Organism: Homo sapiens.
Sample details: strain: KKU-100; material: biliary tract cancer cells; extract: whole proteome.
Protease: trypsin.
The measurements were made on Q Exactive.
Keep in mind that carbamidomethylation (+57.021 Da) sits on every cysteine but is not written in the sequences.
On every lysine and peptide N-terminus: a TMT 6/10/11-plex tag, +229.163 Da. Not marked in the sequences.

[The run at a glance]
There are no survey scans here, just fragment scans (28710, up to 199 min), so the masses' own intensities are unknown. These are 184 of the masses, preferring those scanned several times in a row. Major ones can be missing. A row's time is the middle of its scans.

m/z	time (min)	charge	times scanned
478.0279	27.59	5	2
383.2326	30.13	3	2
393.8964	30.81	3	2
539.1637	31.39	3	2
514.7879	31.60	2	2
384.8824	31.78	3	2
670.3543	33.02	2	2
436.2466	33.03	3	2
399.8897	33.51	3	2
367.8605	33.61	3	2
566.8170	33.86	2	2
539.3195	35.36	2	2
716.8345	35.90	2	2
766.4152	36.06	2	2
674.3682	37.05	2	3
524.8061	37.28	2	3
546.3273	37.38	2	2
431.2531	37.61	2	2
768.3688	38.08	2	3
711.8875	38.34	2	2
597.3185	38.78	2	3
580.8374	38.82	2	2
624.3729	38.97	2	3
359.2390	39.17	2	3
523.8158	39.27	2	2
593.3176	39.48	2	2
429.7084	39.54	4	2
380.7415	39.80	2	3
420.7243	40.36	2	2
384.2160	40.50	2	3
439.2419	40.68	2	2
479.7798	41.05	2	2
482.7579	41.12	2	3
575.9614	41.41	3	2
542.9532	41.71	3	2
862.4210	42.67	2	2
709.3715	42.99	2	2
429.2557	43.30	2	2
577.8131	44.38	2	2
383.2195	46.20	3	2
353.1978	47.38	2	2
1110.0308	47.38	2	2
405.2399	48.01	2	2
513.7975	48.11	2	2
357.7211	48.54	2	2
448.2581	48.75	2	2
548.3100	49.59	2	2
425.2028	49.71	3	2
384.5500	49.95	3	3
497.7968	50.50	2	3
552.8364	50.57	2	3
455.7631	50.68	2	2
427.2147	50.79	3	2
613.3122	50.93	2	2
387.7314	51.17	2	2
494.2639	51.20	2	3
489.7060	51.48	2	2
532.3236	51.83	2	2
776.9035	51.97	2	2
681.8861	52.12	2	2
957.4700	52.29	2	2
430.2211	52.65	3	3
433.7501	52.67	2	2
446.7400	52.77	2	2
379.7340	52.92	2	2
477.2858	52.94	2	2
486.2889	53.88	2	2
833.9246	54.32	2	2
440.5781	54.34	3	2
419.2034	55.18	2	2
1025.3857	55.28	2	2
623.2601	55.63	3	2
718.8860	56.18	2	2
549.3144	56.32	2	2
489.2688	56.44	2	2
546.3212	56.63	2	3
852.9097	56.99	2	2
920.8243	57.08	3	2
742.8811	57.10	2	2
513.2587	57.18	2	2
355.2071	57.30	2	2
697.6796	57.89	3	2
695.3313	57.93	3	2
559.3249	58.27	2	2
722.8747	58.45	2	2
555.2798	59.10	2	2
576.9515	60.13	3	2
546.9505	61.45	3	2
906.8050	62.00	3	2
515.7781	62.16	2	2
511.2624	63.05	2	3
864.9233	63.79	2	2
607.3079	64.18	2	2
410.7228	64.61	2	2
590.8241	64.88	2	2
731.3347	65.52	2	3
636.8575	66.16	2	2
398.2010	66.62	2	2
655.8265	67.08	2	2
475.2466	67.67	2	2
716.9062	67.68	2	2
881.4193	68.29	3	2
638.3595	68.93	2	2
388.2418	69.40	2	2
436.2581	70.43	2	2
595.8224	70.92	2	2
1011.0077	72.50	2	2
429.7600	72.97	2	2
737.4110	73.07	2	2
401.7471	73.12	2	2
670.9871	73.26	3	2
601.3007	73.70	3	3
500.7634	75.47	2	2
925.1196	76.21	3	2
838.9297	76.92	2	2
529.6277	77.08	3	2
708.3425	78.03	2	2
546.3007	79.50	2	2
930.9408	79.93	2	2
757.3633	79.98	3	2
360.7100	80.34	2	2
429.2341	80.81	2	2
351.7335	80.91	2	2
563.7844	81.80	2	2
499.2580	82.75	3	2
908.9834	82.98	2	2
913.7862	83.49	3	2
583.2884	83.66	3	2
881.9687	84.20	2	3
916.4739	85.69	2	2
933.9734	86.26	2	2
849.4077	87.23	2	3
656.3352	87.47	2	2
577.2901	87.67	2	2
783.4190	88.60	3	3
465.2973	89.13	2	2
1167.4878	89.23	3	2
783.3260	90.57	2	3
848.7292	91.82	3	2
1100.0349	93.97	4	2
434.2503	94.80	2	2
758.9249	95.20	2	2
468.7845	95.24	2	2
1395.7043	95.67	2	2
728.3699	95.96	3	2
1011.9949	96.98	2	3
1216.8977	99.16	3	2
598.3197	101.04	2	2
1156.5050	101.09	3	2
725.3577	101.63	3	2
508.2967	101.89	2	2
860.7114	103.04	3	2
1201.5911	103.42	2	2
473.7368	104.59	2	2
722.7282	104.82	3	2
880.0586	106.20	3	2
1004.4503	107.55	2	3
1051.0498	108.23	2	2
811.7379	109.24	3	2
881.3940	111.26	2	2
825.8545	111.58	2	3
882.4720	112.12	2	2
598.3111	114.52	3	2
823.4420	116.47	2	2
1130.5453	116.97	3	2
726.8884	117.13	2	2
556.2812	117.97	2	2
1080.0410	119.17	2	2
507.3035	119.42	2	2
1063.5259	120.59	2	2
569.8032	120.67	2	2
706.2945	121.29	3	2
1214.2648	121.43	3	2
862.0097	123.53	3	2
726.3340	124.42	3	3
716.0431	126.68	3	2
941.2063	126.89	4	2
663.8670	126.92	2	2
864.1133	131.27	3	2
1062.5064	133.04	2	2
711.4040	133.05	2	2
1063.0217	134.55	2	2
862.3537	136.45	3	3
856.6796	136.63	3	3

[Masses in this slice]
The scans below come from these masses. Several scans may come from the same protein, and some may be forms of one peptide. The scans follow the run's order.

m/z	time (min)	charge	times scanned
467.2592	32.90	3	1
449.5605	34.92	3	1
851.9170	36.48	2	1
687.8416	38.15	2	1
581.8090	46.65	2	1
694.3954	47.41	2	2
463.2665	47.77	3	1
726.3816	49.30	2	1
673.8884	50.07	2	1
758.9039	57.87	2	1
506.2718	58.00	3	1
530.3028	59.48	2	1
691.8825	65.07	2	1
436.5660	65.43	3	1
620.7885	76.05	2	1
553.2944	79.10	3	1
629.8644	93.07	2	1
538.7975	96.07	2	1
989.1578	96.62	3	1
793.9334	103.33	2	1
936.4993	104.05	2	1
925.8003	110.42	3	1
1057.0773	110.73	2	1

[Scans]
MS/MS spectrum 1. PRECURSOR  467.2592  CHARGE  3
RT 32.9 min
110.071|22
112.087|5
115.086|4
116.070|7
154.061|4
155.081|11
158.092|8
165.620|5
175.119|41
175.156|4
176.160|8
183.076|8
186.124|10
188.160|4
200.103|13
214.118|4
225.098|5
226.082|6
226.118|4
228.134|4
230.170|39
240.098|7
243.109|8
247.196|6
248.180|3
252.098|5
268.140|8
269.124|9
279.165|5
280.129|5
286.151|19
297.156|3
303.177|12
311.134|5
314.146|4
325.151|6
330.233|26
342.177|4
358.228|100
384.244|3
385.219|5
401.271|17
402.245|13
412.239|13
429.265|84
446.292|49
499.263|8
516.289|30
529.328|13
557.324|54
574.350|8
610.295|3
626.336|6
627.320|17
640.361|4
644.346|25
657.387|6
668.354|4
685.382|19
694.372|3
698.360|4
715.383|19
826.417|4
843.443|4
Likeliest peptide: QAQQAQNVQR (prob. 99%)
From: Suppressor of SWI4 1 homolog (PPAN, Q9NQ55)
Identified fragments: b1+ 358.23; b2+ 429.27; b3+ 557.32; y1+ 175.12; intact tag 230.17; y4+ 516.29; a1+ 330.23; y5+ 644.35; y6+ 715.38; y2-NH3+ 286.15; b4+ 685.38; y5-NH3+ 627.32; a2+ 401.27; int. AQ 200.10; a3+ 529.33; y3+ 402.25; b2-NH3+ 412.24; y2+ 303.18; int. NV-CO 186.12; y4-NH3+ 499.26; y1-NH3+ 158.09; int. QN 243.11; a4+ 657.39; imm. R-NH3 112.09; y3-NH3+ 385.22; int. VQ 228.13; y7+ 843.44; b4-NH3+ 668.35; int. QNV 342.18; int. AQN 314.15; y7-NH3+ 826.42; int. NV 214.12; y6-NH3+ 698.36

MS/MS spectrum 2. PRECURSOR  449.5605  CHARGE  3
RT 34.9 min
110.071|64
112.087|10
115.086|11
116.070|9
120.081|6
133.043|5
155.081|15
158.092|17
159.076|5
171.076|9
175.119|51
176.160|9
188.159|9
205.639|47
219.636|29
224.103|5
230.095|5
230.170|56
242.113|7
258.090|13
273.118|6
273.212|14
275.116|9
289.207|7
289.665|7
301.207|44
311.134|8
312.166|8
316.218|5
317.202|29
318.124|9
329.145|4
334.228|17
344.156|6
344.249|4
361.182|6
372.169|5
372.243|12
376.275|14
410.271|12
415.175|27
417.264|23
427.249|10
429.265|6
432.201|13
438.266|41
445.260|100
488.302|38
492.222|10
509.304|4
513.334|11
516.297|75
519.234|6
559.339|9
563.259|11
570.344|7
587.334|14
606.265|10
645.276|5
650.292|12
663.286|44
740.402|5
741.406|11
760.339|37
Likeliest peptide: SQAAPGSSPCR (prob. 99%)
From: Actin filament-associated protein 1 (AFAP1, Q8N556)
Identified fragments: b2+ 445.26; b3+ 516.30; intact tag 230.17; y1+ 175.12; y6+ 663.29; a3+ 488.30; y7+ 760.34; b1+ 317.20; y3-NH3+ 415.18; a2+ 417.26; y1-NH3+ 158.09; int. PG 155.08; b4+ 587.33; int. PC 258.09; y3+ 432.20; b6+ 741.41; imm. R-NH3 112.09; b2-H2O+ 427.25; y5+ 606.27; y2-NH3+ 318.12; a4+ 559.34; int. PGS 242.11; a1+ 289.21; y4+ 519.23; int. PC-CO 230.10; int. PGS-H2O 224.10; y6-H2O+ 645.28; imm. C(cam) 133.04; int. PGSS 329.15

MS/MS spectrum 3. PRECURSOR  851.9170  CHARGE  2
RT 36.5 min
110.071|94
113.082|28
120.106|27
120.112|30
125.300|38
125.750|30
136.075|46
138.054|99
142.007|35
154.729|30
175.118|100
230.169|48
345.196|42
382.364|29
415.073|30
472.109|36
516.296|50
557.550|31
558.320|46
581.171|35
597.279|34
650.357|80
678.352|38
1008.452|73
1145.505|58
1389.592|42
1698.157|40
Likeliest peptide: DGRHPQGEQMYR (prob. 90%)
From: Plectin (PLEC, Q15149)
Identified fragments: y1+ 175.12; imm. H 110.07; y8+ 1008.45; y9+ 1145.51; intact tag 230.17; b3+ 558.32; imm. Y 136.08; b1+ 345.20; b4-NH3+ 678.35; y4+ 597.28

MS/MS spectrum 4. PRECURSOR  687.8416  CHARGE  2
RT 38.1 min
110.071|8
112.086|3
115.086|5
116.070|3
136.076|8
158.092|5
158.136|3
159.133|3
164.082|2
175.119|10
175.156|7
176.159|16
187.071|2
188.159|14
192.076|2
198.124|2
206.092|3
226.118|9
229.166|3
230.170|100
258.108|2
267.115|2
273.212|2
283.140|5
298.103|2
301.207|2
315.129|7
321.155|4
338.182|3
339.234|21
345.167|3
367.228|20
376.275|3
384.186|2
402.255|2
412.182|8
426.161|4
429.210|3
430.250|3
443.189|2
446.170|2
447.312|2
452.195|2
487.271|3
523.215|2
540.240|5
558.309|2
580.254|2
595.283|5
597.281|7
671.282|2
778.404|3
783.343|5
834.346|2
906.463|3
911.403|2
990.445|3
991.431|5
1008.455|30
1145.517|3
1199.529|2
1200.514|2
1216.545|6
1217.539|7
Against scan 3, this peptide measures about 328.15 Da lighter. Recurring here: that scan's y1+, y4+ and y8+.
Likeliest peptide: HPQGEQMYR (prob. 99%)
From: Plectin (PLEC, Q15149)
Identified fragments: intact tag 230.17; y8+ 1008.46; a1+ 339.23; b1+ 367.23; y1+ 175.12; imm. Y 136.08; int. PQGE 412.18; imm. H 110.07; int. QGE 315.13; y4+ 597.28; int. PQGEQ 540.24; int. PQG 283.14; y8-NH3+ 991.43; y6+ 783.34; y1-NH3+ 158.09; y2-NH3+ 321.16; b5+ 778.40; b6+ 906.46; y8-H2O+ 990.45; y2+ 338.18; imm. R-NH3 112.09; int. PQGEQM 671.28; y7+ 911.40; int. GEQM 446.17; y4-NH3+ 580.25; y3-NH3+ 452.20; int. QGEQ 443.19

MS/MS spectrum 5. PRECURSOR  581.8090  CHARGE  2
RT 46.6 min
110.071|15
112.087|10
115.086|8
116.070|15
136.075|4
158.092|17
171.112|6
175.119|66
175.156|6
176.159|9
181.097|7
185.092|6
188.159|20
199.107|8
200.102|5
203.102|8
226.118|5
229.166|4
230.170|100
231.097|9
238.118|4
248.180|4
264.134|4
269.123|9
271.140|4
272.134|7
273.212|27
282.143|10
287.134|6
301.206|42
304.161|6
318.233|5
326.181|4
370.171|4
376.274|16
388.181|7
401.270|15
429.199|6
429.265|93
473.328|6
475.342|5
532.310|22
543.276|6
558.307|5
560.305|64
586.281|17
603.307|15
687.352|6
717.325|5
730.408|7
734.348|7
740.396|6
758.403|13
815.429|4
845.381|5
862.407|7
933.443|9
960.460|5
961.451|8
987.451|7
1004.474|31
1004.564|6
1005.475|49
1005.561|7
Likeliest peptide: AQMPTTER (prob. 99%)
From: Caspase-1 (CASP1, P29466)
Identified fragments: intact tag 230.17; b2+ 429.27; y1+ 175.12; b3+ 560.31; b1+ 301.21; a1+ 273.21; a3+ 532.31; y5-NH3+ 586.28; y1-NH3+ 158.09; y5+ 603.31; a2+ 401.27; b5+ 758.40; imm. R-NH3 112.09; int. TE 231.10; int. TT 203.10; int. PT 199.11; y7+ 862.41; y3-NH3+ 388.18; y6+ 734.35; int. PT-H2O 181.10; a5+ 730.41; b5-H2O+ 740.40; int. PTTE 429.20; b3-NH3+ 543.28; int. TT-H2O 185.09; y2-NH3+ 287.13; int. PT-CO 171.11; y2+ 304.16; y7-NH3+ 845.38; y6-NH3+ 717.33

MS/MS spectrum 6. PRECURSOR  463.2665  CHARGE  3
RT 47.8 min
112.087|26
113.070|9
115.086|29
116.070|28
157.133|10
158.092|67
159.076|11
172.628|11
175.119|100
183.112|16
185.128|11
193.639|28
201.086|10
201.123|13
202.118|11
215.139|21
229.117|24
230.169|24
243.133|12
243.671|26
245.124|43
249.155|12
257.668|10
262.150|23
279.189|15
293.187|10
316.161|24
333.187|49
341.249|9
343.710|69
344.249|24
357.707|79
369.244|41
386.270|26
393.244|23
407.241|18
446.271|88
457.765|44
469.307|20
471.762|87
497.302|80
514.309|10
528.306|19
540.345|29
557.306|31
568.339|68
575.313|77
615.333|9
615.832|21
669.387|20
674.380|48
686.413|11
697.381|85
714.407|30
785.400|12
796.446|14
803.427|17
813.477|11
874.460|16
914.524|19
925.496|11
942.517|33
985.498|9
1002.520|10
Likeliest peptide: RQAEVELASR (prob. 99%)
From: Plectin (PLEC, Q15149)
Identified fragments: y1+ 175.12; y4+ 446.27; b6++ 471.76; b4-NH3+ 697.38; b2-NH3+ 497.30; b4++ 357.71; y5+ 575.31; b3-NH3+ 568.34; y1-NH3+ 158.09; y3+ 333.19; y6+ 674.38; y2-NH3+ 245.12; b6+ 942.52; y5-H2O+ 557.31; b4+ 714.41; b1++ 193.64; imm. R-NH3 112.09; b1+ 386.27; y3-NH3+ 316.16; intact tag 230.17; int. EV 229.12; y2+ 262.15; int. EL-CO 215.14; b7++ 528.31; a6+ 914.52; b5++ 407.24; y7+ 803.43; y8+ 874.46; b5-NH3+ 796.45; int. EV-CO 201.12; int. EL 243.13; b2-NH3++ 249.16; int. LA 185.13; int. AS 159.08; b5+ 813.48; b6-NH3+ 925.50; a4+ 686.41; y9+ 1002.52; b3++ 293.19; int. LA-CO 157.13; b2++ 257.67; int. AE 201.09; y9-NH3+ 985.50

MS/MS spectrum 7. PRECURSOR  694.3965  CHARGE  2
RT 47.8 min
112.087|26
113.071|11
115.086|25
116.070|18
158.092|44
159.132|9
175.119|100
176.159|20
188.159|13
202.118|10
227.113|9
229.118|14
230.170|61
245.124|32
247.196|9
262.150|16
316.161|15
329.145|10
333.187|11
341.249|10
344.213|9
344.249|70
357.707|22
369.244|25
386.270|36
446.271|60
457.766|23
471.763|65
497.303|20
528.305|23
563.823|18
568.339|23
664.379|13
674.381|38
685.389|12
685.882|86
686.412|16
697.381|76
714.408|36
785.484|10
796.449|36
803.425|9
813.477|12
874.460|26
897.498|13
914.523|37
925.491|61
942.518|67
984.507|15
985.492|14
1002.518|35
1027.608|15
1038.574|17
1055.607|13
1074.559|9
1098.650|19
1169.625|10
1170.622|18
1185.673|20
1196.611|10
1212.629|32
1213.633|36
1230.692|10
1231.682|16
The same neutral mass as scan 6, at another charge and at about the same time. Shared peaks include scan 6's y1+, y2+, y3+, y4+, y6+, y7+, y8+ and y9+.
Likeliest peptide: RQAEVELASR (prob. 99%)
From: Plectin (PLEC, Q15149)
Identified fragments: y1+ 175.12; parent-NH3++ 685.88; b4-NH3+ 697.38; b6+ 942.52; b6++ 471.76; b6-NH3+ 925.49; intact tag 230.17; y4+ 446.27; y1-NH3+ 158.09; y6+ 674.38; a6+ 914.52; b5-NH3+ 796.45; b4+ 714.41; b1+ 386.27; y9+ 1002.52; y2-NH3+ 245.12; imm. R-NH3 112.09; y8+ 874.46; b3-NH3+ 568.34; b7++ 528.31; b2-NH3+ 497.30; b8++ 563.82; b7-NH3+ 1038.57; a4+ 686.41; y2+ 262.15; y3-NH3+ 316.16; a7+ 1027.61; y9-H2O+ 984.51; y9-NH3+ 985.49; int. EV 229.12; b7+ 1055.61; b5+ 813.48; parent-H2O++ 685.39; y3+ 333.19; a5+ 785.48; int. QAE 329.15; y7+ 803.43

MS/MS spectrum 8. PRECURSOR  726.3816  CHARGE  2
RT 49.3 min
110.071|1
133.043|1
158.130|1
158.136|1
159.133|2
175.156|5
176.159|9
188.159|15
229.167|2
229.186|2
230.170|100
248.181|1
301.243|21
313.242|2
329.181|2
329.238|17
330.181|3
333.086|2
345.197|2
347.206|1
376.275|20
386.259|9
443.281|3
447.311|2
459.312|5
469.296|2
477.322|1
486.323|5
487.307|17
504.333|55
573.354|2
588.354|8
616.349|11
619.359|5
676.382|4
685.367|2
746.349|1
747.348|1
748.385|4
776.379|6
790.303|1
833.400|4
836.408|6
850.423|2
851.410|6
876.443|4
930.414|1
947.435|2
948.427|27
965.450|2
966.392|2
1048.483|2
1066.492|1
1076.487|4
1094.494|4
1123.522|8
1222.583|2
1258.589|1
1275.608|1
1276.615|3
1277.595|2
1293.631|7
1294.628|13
Likeliest peptide: VGTECGN[Deamidated]QK (prob. 99%)
From: Filamin-A (FLNA, P21333)
Identified fragments: intact tag 230.17; y2+ 504.33; b7+ 948.43; a1+ 301.24; y1+ 376.28; b3+ 487.31; b1+ 329.24; b4+ 616.35; b2+ 386.26; y8+ 1123.52; a4+ 588.35; y5+ 836.41; b5+ 776.38; y2-H2O+ 486.32; y3+ 619.36; a3+ 459.31; a5+ 748.39; b8+ 1076.49; y4+ 676.38; b6+ 833.40; y4-NH3++ 330.18; b3-H2O+ 469.30; y6+ 965.45; int. CGN[Deamidated] 333.09; y7-H2O+ 1048.48; y6-H2O+ 947.44; imm. C(cam) 133.04; y7+ 1066.49; b7-H2O+ 930.41

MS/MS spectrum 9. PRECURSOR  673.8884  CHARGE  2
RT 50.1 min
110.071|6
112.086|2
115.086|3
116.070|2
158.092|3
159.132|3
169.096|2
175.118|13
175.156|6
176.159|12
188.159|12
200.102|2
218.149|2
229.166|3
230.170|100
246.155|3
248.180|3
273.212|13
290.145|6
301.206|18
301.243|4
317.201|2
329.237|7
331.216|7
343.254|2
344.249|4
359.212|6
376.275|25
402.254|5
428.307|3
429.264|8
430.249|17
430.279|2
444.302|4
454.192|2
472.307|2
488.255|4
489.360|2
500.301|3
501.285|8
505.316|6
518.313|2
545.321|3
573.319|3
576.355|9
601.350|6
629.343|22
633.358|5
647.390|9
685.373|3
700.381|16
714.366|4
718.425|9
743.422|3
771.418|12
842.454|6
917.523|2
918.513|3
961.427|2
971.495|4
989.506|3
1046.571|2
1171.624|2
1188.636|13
Likeliest peptide: AQ[Deamidated]AQAAAEK (prob. 90%); else AQAQ[Deamidated]AAAEK (prob. 10%)
Localization is not certain.
From: Plectin (PLEC, Q15149)
Identified fragments for the first candidate: intact tag 230.17; y1+ 376.28; b4+ 629.34; b1+ 301.21; b2+ 430.25; b5+ 700.38; a1+ 273.21; b6+ 771.42; y4+ 647.39; y5+ 718.43; y3+ 576.36; b3+ 501.29; b7+ 842.45; y2+ 505.32; a4+ 601.35; a2+ 402.25; b8+ 971.50; a6+ 743.42; y8+ 1046.57; y7+ 917.52

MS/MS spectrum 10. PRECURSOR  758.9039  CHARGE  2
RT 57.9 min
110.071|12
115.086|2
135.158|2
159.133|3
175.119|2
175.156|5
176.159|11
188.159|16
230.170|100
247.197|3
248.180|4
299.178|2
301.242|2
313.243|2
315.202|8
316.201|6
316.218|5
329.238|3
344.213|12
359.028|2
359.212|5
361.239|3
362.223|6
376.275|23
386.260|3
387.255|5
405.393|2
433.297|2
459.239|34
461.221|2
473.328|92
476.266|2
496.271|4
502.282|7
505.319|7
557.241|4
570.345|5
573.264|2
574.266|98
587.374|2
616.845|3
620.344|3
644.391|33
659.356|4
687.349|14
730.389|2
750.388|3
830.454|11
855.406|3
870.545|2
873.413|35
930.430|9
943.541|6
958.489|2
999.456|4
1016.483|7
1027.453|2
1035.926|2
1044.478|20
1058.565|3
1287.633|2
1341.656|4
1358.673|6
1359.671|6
Likeliest peptide: NDDIADGNPK (prob. 99%)
From: Plectin (PLEC, Q15149)
Identified fragments: intact tag 230.17; b3+ 574.27; y2+ 473.33; b6+ 873.41; b2+ 459.24; y4+ 644.39; y1+ 376.28; b8+ 1044.48; b4+ 687.35; b1+ 344.21; y6+ 830.45; b7+ 930.43; a8+ 1016.48; y7+ 943.54; a1+ 316.22; y3-NH3+ 570.35; a4+ 659.36; b3-NH3+ 557.24; y8+ 1058.57; b6-H2O+ 855.41; parent-NH3++ 750.39; b8-NH3+ 1027.45; y3+ 587.37

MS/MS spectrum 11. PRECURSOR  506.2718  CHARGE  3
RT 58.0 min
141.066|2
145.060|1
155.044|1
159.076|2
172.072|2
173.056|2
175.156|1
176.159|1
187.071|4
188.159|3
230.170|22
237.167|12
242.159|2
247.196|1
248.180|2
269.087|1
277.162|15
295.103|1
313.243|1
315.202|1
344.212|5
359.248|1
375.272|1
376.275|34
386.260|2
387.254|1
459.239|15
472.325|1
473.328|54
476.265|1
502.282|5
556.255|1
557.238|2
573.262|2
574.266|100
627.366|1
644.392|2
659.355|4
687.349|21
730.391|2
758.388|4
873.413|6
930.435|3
The same neutral mass as scan 10, in a different charge state and at about the same time. Shared peaks include that scan's b2+, b3+, b4+, b6+, b7+, y1+, y2+ and y4+.
Likeliest peptide: NDDIADGNPK (prob. 99%)
From: Plectin (PLEC, Q15149)
Identified fragments: b3+ 574.27; y2+ 473.33; y1+ 376.28; intact tag 230.17; b4+ 687.35; b2+ 459.24; y2++ 237.17; b6+ 873.41; b1+ 344.21; b5+ 758.39; int. AD 187.07; a4+ 659.36; b7+ 930.44; y4+ 644.39; a5+ 730.39; b3-NH3+ 557.24; int. DG 173.06; int. AD-CO 159.08; int. GN 172.07; b3-H2O+ 556.26; y4-NH3+ 627.37; int. DG-CO 145.06; y1-NH3+ 359.25

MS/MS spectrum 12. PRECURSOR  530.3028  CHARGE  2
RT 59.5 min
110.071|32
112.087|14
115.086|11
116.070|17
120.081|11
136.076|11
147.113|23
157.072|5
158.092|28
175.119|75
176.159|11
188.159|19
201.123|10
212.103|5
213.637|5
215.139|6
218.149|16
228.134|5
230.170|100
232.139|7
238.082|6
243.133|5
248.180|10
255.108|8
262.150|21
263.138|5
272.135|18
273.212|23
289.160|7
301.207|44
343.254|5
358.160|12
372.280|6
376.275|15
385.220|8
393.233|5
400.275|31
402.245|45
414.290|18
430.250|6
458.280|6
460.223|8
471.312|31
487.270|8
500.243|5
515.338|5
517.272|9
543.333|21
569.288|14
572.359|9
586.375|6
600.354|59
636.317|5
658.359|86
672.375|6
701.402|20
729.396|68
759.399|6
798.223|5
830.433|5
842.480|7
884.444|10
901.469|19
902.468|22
Likeliest peptide: ALEDINR (prob. 95%)
From: Protein PML (PML, P29590)
Identified fragments: intact tag 230.17; b4+ 658.36; y1+ 175.12; y3+ 402.25; b1+ 301.21; y1-NH3+ 158.09; a1+ 273.21; b3+ 543.33; y2-NH3+ 272.14; b2+ 414.29; imm. R-NH3 112.09; int. LED 358.16; y4+ 517.27; y3-NH3+ 385.22; y2+ 289.16; y6+ 759.40; a3+ 515.34; y4-NH3+ 500.24

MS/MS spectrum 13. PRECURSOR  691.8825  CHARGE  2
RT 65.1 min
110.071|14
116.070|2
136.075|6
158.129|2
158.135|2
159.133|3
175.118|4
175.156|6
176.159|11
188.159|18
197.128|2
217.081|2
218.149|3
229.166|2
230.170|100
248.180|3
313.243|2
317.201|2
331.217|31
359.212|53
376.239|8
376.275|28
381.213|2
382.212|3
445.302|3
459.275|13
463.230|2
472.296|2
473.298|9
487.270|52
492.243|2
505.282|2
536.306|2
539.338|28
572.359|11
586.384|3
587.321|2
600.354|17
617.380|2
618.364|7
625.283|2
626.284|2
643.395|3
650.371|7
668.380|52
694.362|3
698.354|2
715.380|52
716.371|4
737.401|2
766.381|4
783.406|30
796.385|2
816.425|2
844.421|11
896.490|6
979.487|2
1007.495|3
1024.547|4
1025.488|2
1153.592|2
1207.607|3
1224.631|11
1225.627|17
Likeliest peptide: EQLN[Deamidated]EYK (prob. 99%)
From: Plectin (PLEC, Q15149)
Identified fragments: intact tag 230.17; b1+ 359.21; b2+ 487.27; b4+ 715.38; y3+ 668.38; a1+ 331.22; y4+ 783.41; y1+ 376.28; y2+ 539.34; b3+ 600.35; a2+ 459.28; b5+ 844.42; a3+ 572.36; y3-H2O+ 650.37; imm. Y 136.08; y5+ 896.49; y6+ 1024.55; y4-NH3+ 766.38; a5+ 816.43; b4-NH3+ 698.35

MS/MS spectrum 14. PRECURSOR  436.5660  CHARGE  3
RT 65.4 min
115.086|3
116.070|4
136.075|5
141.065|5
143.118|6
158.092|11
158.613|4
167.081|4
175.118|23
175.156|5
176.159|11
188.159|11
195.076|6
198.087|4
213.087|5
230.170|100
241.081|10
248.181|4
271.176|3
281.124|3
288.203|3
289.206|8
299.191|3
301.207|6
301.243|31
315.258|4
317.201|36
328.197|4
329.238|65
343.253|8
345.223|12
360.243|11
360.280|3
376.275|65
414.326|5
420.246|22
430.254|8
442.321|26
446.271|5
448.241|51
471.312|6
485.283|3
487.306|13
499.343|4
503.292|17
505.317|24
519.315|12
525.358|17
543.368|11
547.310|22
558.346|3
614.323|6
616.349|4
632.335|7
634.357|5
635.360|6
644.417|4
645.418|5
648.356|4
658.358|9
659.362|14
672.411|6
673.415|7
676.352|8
Likeliest peptide: SMVEEGTGLR (prob. 99%)
From: Plectin (PLEC, Q15149)
Identified fragments: intact tag 230.17; b2+ 448.24; b1+ 317.20; y1+ 175.12; a2+ 420.25; b3+ 547.31; y5+ 503.29; a3+ 519.32; y3+ 345.22; y1-NH3+ 158.09; b4+ 676.35; a1+ 289.21; y6+ 632.34; y6-H2O+ 614.32; y4+ 446.27; y3-NH3+ 328.20; a4+ 648.36; y2-NH3+ 271.18; y5-H2O+ 485.28; y2+ 288.20

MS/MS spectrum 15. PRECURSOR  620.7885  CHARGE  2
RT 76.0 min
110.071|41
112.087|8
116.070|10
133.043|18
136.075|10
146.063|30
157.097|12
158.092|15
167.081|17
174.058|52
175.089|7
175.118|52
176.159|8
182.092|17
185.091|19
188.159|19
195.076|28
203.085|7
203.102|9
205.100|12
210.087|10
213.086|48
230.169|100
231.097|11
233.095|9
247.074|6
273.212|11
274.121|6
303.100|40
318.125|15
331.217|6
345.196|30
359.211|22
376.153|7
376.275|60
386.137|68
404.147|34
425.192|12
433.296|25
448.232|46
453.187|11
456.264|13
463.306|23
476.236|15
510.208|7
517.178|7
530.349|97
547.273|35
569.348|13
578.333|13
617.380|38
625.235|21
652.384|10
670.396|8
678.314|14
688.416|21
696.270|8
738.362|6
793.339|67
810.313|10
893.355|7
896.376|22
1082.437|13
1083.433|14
Likeliest peptide: DMAMDLCR (prob. 99%)
From: Multifunctional procollagen lysine hydroxylase and glycosyltransferase LH3 (PLOD3, O60568)
Identified fragments: intact tag 230.17; b5+ 793.34; y1+ 175.12; y3+ 448.23; b3+ 547.27; b1+ 345.20; y7+ 896.38; imm. C(cam) 133.04; y2-NH3+ 318.13; y1-NH3+ 158.09; b2+ 476.24; b4+ 678.31; imm. R-NH3 112.09

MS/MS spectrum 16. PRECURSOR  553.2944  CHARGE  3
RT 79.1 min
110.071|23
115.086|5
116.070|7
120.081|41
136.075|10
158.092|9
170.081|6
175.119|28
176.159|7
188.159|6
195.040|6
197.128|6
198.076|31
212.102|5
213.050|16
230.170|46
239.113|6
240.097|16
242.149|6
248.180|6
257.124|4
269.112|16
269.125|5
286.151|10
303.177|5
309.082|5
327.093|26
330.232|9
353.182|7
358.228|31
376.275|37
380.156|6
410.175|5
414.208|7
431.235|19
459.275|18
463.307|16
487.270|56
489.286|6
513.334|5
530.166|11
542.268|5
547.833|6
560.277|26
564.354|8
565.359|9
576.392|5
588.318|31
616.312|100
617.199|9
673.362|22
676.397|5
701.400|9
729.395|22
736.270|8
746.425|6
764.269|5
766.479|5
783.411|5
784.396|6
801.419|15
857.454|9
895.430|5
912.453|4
Likeliest peptide: QEELQQLEQQR (prob. 99%)
From: Plectin (PLEC, Q15149)
Identified fragments: b3+ 616.31; b2+ 487.27; intact tag 230.17; a3+ 588.32; b1+ 358.23; y1+ 175.12; y4+ 560.28; y5+ 673.36; b4+ 729.40; y3+ 431.24; a2+ 459.28; y6+ 801.42; y2-NH3+ 286.15; y1-NH3+ 158.09; a1+ 330.23; a4+ 701.40; b5+ 857.45; y3-NH3+ 414.21; y6-NH3+ 784.40; int. LQ 242.15; y2+ 303.18; y6-H2O+ 783.41; y4-H2O+ 542.27; y7-NH3+ 912.45; int. QQ 257.12

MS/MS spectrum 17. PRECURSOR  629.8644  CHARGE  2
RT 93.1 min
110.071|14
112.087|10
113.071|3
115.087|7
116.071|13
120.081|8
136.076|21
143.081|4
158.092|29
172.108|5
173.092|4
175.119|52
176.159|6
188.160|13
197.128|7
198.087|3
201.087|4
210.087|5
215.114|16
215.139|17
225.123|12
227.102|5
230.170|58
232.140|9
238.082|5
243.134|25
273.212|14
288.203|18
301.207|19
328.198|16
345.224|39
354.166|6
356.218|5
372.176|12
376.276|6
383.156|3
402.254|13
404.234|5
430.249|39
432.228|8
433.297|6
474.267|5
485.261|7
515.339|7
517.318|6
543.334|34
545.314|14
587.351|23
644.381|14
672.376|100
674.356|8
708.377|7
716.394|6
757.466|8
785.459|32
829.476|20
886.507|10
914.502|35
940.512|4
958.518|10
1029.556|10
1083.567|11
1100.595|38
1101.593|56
Likeliest peptide: AELELELGR (prob. 99%)
From: Plectin (PLEC, Q15149)
Identified fragments: b4+ 672.38; intact tag 230.17; y1+ 175.12; b2+ 430.25; y3+ 345.22; b6+ 914.50; b3+ 543.33; b5+ 785.46; y1-NH3+ 158.09; int. EL 243.13; y5+ 587.35; y7+ 829.48; b1+ 301.21; int. EL-CO 215.14; y2-NH3+ 215.11; y3-NH3+ 328.20; a1+ 273.21; a4+ 644.38; a2+ 402.25; int. EL-H2O 225.12; int. ELE 372.18; a6+ 886.51; imm. R-NH3 112.09; y8+ 958.52; y2+ 232.14; a5+ 757.47; a3+ 515.34; int. ELEL 485.26; int. ELE-H2O 354.17; y6+ 716.39; int. LEL 356.22; y4+ 474.27; y8-H2O+ 940.51

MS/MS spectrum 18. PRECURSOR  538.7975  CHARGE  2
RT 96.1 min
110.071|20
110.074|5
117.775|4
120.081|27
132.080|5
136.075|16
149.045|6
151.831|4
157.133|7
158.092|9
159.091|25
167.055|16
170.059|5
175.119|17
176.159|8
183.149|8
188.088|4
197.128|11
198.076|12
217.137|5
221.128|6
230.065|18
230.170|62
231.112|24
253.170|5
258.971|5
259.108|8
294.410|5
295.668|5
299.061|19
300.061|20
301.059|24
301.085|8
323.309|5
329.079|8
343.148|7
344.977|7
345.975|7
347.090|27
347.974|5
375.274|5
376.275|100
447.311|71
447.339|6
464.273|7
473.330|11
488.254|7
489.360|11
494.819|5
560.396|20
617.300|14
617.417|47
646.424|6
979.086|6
Likeliest peptide: unknown

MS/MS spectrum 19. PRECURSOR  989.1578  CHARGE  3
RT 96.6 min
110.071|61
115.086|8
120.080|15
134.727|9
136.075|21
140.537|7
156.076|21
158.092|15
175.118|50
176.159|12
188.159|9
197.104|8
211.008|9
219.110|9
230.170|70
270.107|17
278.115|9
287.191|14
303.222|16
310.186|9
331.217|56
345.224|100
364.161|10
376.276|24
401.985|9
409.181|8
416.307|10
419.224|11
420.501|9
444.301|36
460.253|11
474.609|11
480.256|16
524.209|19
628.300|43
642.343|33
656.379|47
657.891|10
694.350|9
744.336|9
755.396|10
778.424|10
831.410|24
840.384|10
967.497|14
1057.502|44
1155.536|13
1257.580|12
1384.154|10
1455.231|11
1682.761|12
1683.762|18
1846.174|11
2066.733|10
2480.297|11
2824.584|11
Likeliest peptide: TLPN[Deamidated]GRDALDGPAAEAEPEHSFDGLR (prob. 90%)
From: Plectin (PLEC, Q15149)
Identified fragments: y3+ 345.22; intact tag 230.17; imm. H 110.07; b1+ 331.22; y1+ 175.12; b4+ 656.38; y9+ 1057.50; b2+ 444.30; b10++ 642.34; y7+ 831.41; y16+ isotope 1683.76; int. PN[Deamidated]G 270.11; a1+ 303.22; y1-NH3+ 158.09; imm. F 120.08; b7-NH3+ 967.50; y22++ 1155.54; y11+ 1257.58; y16+ 1682.76; y4+ 460.25; a2+ 416.31; int. PEH 364.16; y6+ 694.35

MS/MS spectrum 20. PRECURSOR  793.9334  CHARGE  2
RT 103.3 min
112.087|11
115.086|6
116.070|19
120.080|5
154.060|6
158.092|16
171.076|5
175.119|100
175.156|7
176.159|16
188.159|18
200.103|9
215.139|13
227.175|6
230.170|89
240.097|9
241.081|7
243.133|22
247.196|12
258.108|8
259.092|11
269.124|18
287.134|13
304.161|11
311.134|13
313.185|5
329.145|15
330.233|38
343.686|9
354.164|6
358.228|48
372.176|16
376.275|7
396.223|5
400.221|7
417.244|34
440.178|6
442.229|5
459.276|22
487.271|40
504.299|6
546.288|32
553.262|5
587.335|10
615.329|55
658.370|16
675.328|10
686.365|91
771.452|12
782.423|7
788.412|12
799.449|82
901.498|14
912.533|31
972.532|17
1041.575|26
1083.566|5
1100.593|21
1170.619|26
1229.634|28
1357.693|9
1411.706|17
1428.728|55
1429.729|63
Likeliest peptide: QEQALLEEIER (prob. 99%)
From: Plectin (PLEC, Q15149)
Identified fragments: y1+ 175.12; b4+ 686.37; intact tag 230.17; b5+ 799.45; b3+ 615.33; b1+ 358.23; b2+ 487.27; a1+ 330.23; y3+ 417.24; y4+ 546.29; b6+ 912.53; y10+ 1229.63; b8+ 1170.62; b7+ 1041.58; int. LE 243.13; a2+ 459.28; y9+ 1100.59; y8+ 972.53; int. LEE 372.18; a4+ 658.37; y1-NH3+ 158.09; int. EQA 329.15; y7+ 901.50; y2-NH3+ 287.13; int. LE-CO 215.14; int. EQA-H2O 311.13; a5+ 771.45; y6+ 788.41; int. EE 259.09; y2+ 304.16; imm. R-NH3 112.09; a3+ 587.34; y5+ 675.33; int. QA 200.10; int. EQ-H2O 240.10; int. EQ 258.11; int. EE-H2O 241.08; b5-NH3+ 782.42; y3-NH3+ 400.22; int. LL 227.18; int. LEE-H2O 354.16; int. EQAL 442.23; y9-NH3+ 1083.57; int. QAL 313.19

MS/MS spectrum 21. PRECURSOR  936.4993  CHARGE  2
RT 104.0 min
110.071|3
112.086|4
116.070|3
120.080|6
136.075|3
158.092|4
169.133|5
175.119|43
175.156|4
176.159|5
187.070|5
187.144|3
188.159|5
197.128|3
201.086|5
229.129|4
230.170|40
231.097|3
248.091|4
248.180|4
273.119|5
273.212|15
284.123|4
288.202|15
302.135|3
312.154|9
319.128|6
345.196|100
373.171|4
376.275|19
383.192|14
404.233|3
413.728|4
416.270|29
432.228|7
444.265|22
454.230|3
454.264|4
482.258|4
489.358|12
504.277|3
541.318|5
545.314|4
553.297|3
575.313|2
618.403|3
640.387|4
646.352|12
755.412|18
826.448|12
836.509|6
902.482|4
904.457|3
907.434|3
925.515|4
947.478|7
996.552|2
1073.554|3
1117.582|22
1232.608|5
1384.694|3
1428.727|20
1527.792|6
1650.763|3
Likeliest peptide: DVPVDAVATEAATIDR (prob. 99%)
From: Probable ATP-dependent RNA helicase DDX59 (DDX59, Q5T1V6)
Identified fragments: b1+ 345.20; y1+ 175.12; intact tag 230.17; a2+ 416.27; y11+ 1117.58; b2+ 444.27; y14+ 1428.73; b5+ 755.41; int. PVDA 383.19; b6+ 826.45; y6+ 646.35; int. PVD 312.15; y9+ 947.48; y15+ 1527.79; b3+ 541.32; y2-NH3+ 273.12; int. VP-CO 169.13; int. DA 187.07; int. EA 201.09; y12+ 1232.61; y1-NH3+ 158.09; int. PVDAV 482.26; b7+ 925.52; b4+ 640.39; imm. R-NH3 112.09; int. ATEA 373.17; int. ATE-H2O 284.12; int. PVDAVA 553.30; int. VP 197.13; int. ATE 302.14; int. TE 231.10; y4+ 504.28; b8+ 996.55; y5+ 575.31

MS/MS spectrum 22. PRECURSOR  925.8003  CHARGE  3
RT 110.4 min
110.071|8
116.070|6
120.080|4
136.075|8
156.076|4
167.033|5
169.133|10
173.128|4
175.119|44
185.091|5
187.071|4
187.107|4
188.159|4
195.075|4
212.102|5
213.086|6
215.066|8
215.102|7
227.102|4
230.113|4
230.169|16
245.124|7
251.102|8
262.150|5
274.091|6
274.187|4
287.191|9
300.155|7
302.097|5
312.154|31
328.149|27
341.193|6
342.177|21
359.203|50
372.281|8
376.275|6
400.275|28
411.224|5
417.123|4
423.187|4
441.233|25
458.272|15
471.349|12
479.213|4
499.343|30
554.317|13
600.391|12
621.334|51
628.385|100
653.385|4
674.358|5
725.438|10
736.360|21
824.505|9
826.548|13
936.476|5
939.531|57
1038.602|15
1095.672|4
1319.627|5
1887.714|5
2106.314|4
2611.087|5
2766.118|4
Likeliest peptide: GLVEPVDVVDN[Deamidated]ADGTQTVN[Deamidated]YVPSR (prob. 80%); else GLVEPVDVVDNADGTQ[Deamidated]TVN[Deamidated]YVPSR (prob. 5%)
Localization is not certain.
From: Filamin-A (FLNA, P21333)
Identified fragments for the first candidate: b4+ 628.39; b7+ 939.53; y5+ 621.33; y3+ 359.20; y1+ 175.12; int. PVD 312.15; b3+ 499.34; b2+ 400.28; y6+ 736.36; y3-NH3+ 342.18; intact tag 230.17; y4+ 458.27; b8+ 1038.60; a3+ 471.35; a4+ 600.39; b5+ 725.44; b1+ 287.19; b6+ 824.51; imm. Y 136.08; a2+ 372.28; y2-NH3+ 245.12; int. VD 215.10; y3-H2O+ 341.19; int. TQ-H2O 212.10; y12-H2O+ 1319.63; y8+ 936.48; int. PVDV 411.22; y2+ 262.15; int. DN[Deamidated]A 302.10; int. PS 185.09; int. N[Deamidated]A 187.07; int. EP 227.10; int. VD-CO 187.11; int. TVN[Deamidated]Y 479.21; int. TQ 230.11; int. DN[Deamidated]AD 417.12

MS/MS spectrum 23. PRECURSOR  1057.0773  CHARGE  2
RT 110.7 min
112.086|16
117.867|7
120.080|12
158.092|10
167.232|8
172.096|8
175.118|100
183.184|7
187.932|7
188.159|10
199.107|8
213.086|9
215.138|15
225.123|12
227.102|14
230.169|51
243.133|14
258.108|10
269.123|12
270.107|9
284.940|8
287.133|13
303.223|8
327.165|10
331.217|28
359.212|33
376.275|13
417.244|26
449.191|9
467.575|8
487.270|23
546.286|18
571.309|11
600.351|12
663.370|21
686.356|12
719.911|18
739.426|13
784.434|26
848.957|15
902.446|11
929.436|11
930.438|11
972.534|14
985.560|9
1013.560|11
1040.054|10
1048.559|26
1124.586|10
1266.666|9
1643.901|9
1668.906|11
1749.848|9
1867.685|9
Compared with scan 20, this peptide measures about 526.29 Da heavier. Shared peaks include that scan's y1+, y3+, y4+ and y8+. Shifted by that mass: scan 20's b2+ to 1013.56 (b6+ here).
Likeliest peptide: EQLRQEQALLEEIER (prob. 99%)
From: Plectin (PLEC, Q15149)
Identified fragments: y1+ 175.12; intact tag 230.17; b1+ 359.21; a1+ 331.22; b11++ 784.43; parent-NH3++ 1048.56; y3+ 417.24; b2+ 487.27; b9++ 663.37; y4+ 546.29; b10++ 719.91; imm. R-NH3 112.09; int. LE-CO 215.14; b12++ 848.96; y8+ 972.53; int. LE 243.13; b4-NH3+ 739.43; y2-NH3+ 287.13; b3+ 600.35; int. LE-H2O 225.12; b6+ 1013.56; b7++ 571.31; b7-NH3+ 1124.59; y1-NH3+ 158.09; int. QE 258.11; a6+ 985.56

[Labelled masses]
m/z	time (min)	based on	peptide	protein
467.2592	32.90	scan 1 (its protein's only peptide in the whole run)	QAQQAQNVQR	PPAN (rests on one peptide)
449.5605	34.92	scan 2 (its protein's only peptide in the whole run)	SQAAPGSSPCR	AFAP1 (rests on one peptide)
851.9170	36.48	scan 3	DGRHPQGEQMYR	PLEC
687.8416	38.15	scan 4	HPQGEQMYR	PLEC
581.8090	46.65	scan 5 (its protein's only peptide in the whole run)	AQMPTTER	CASP1 (rests on one peptide)
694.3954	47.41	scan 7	RQAEVELASR	PLEC
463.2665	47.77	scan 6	RQAEVELASR	PLEC
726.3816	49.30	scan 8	VGTECGN[Deamidated]QK	FLNA
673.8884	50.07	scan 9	AQ[Deamidated]AQAAAEK (site uncertain)	PLEC
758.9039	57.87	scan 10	NDDIADGNPK	PLEC
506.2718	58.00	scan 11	NDDIADGNPK	PLEC
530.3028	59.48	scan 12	ALEDINR	PML
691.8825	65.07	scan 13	EQLN[Deamidated]EYK	PLEC
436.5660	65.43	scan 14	SMVEEGTGLR	PLEC
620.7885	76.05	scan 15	DMAMDLCR	PLOD3
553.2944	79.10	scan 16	QEELQQLEQQR	PLEC
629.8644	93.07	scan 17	AELELELGR	PLEC
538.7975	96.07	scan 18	unassigned	-
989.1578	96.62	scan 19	TLPN[Deamidated]GRDALDGPAAEAEPEHSFDGLR	PLEC
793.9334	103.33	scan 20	QEQALLEEIER	PLEC
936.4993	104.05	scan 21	DVPVDAVATEAATIDR	DDX59
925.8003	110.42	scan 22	GLVEPVDVVDN[Deamidated]ADGTQTVN[Deamidated]YVPSR (site uncertain)	FLNA
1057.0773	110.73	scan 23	EQLRQEQALLEEIER	PLEC

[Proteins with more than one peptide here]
- Scans 3, 4, 6, 7, 9, 10, 11, 13, 14, 16, 17, 19, 20 and 23: 12 peptides of Plectin (PLEC, Q15149). These scans cover residues 259-268, 598-609, 909-915, 1383-1397, 1648-1657, 2079-2087, 2266-2274, 2707-2717, 2762-2787 and 4590-4599 of its 4684 residues.
- Scans 8 and 22: 2 peptides of Filamin-A (FLNA, P21333). These scans cover residues 570-578 and 1492-1515 of its 2647 residues.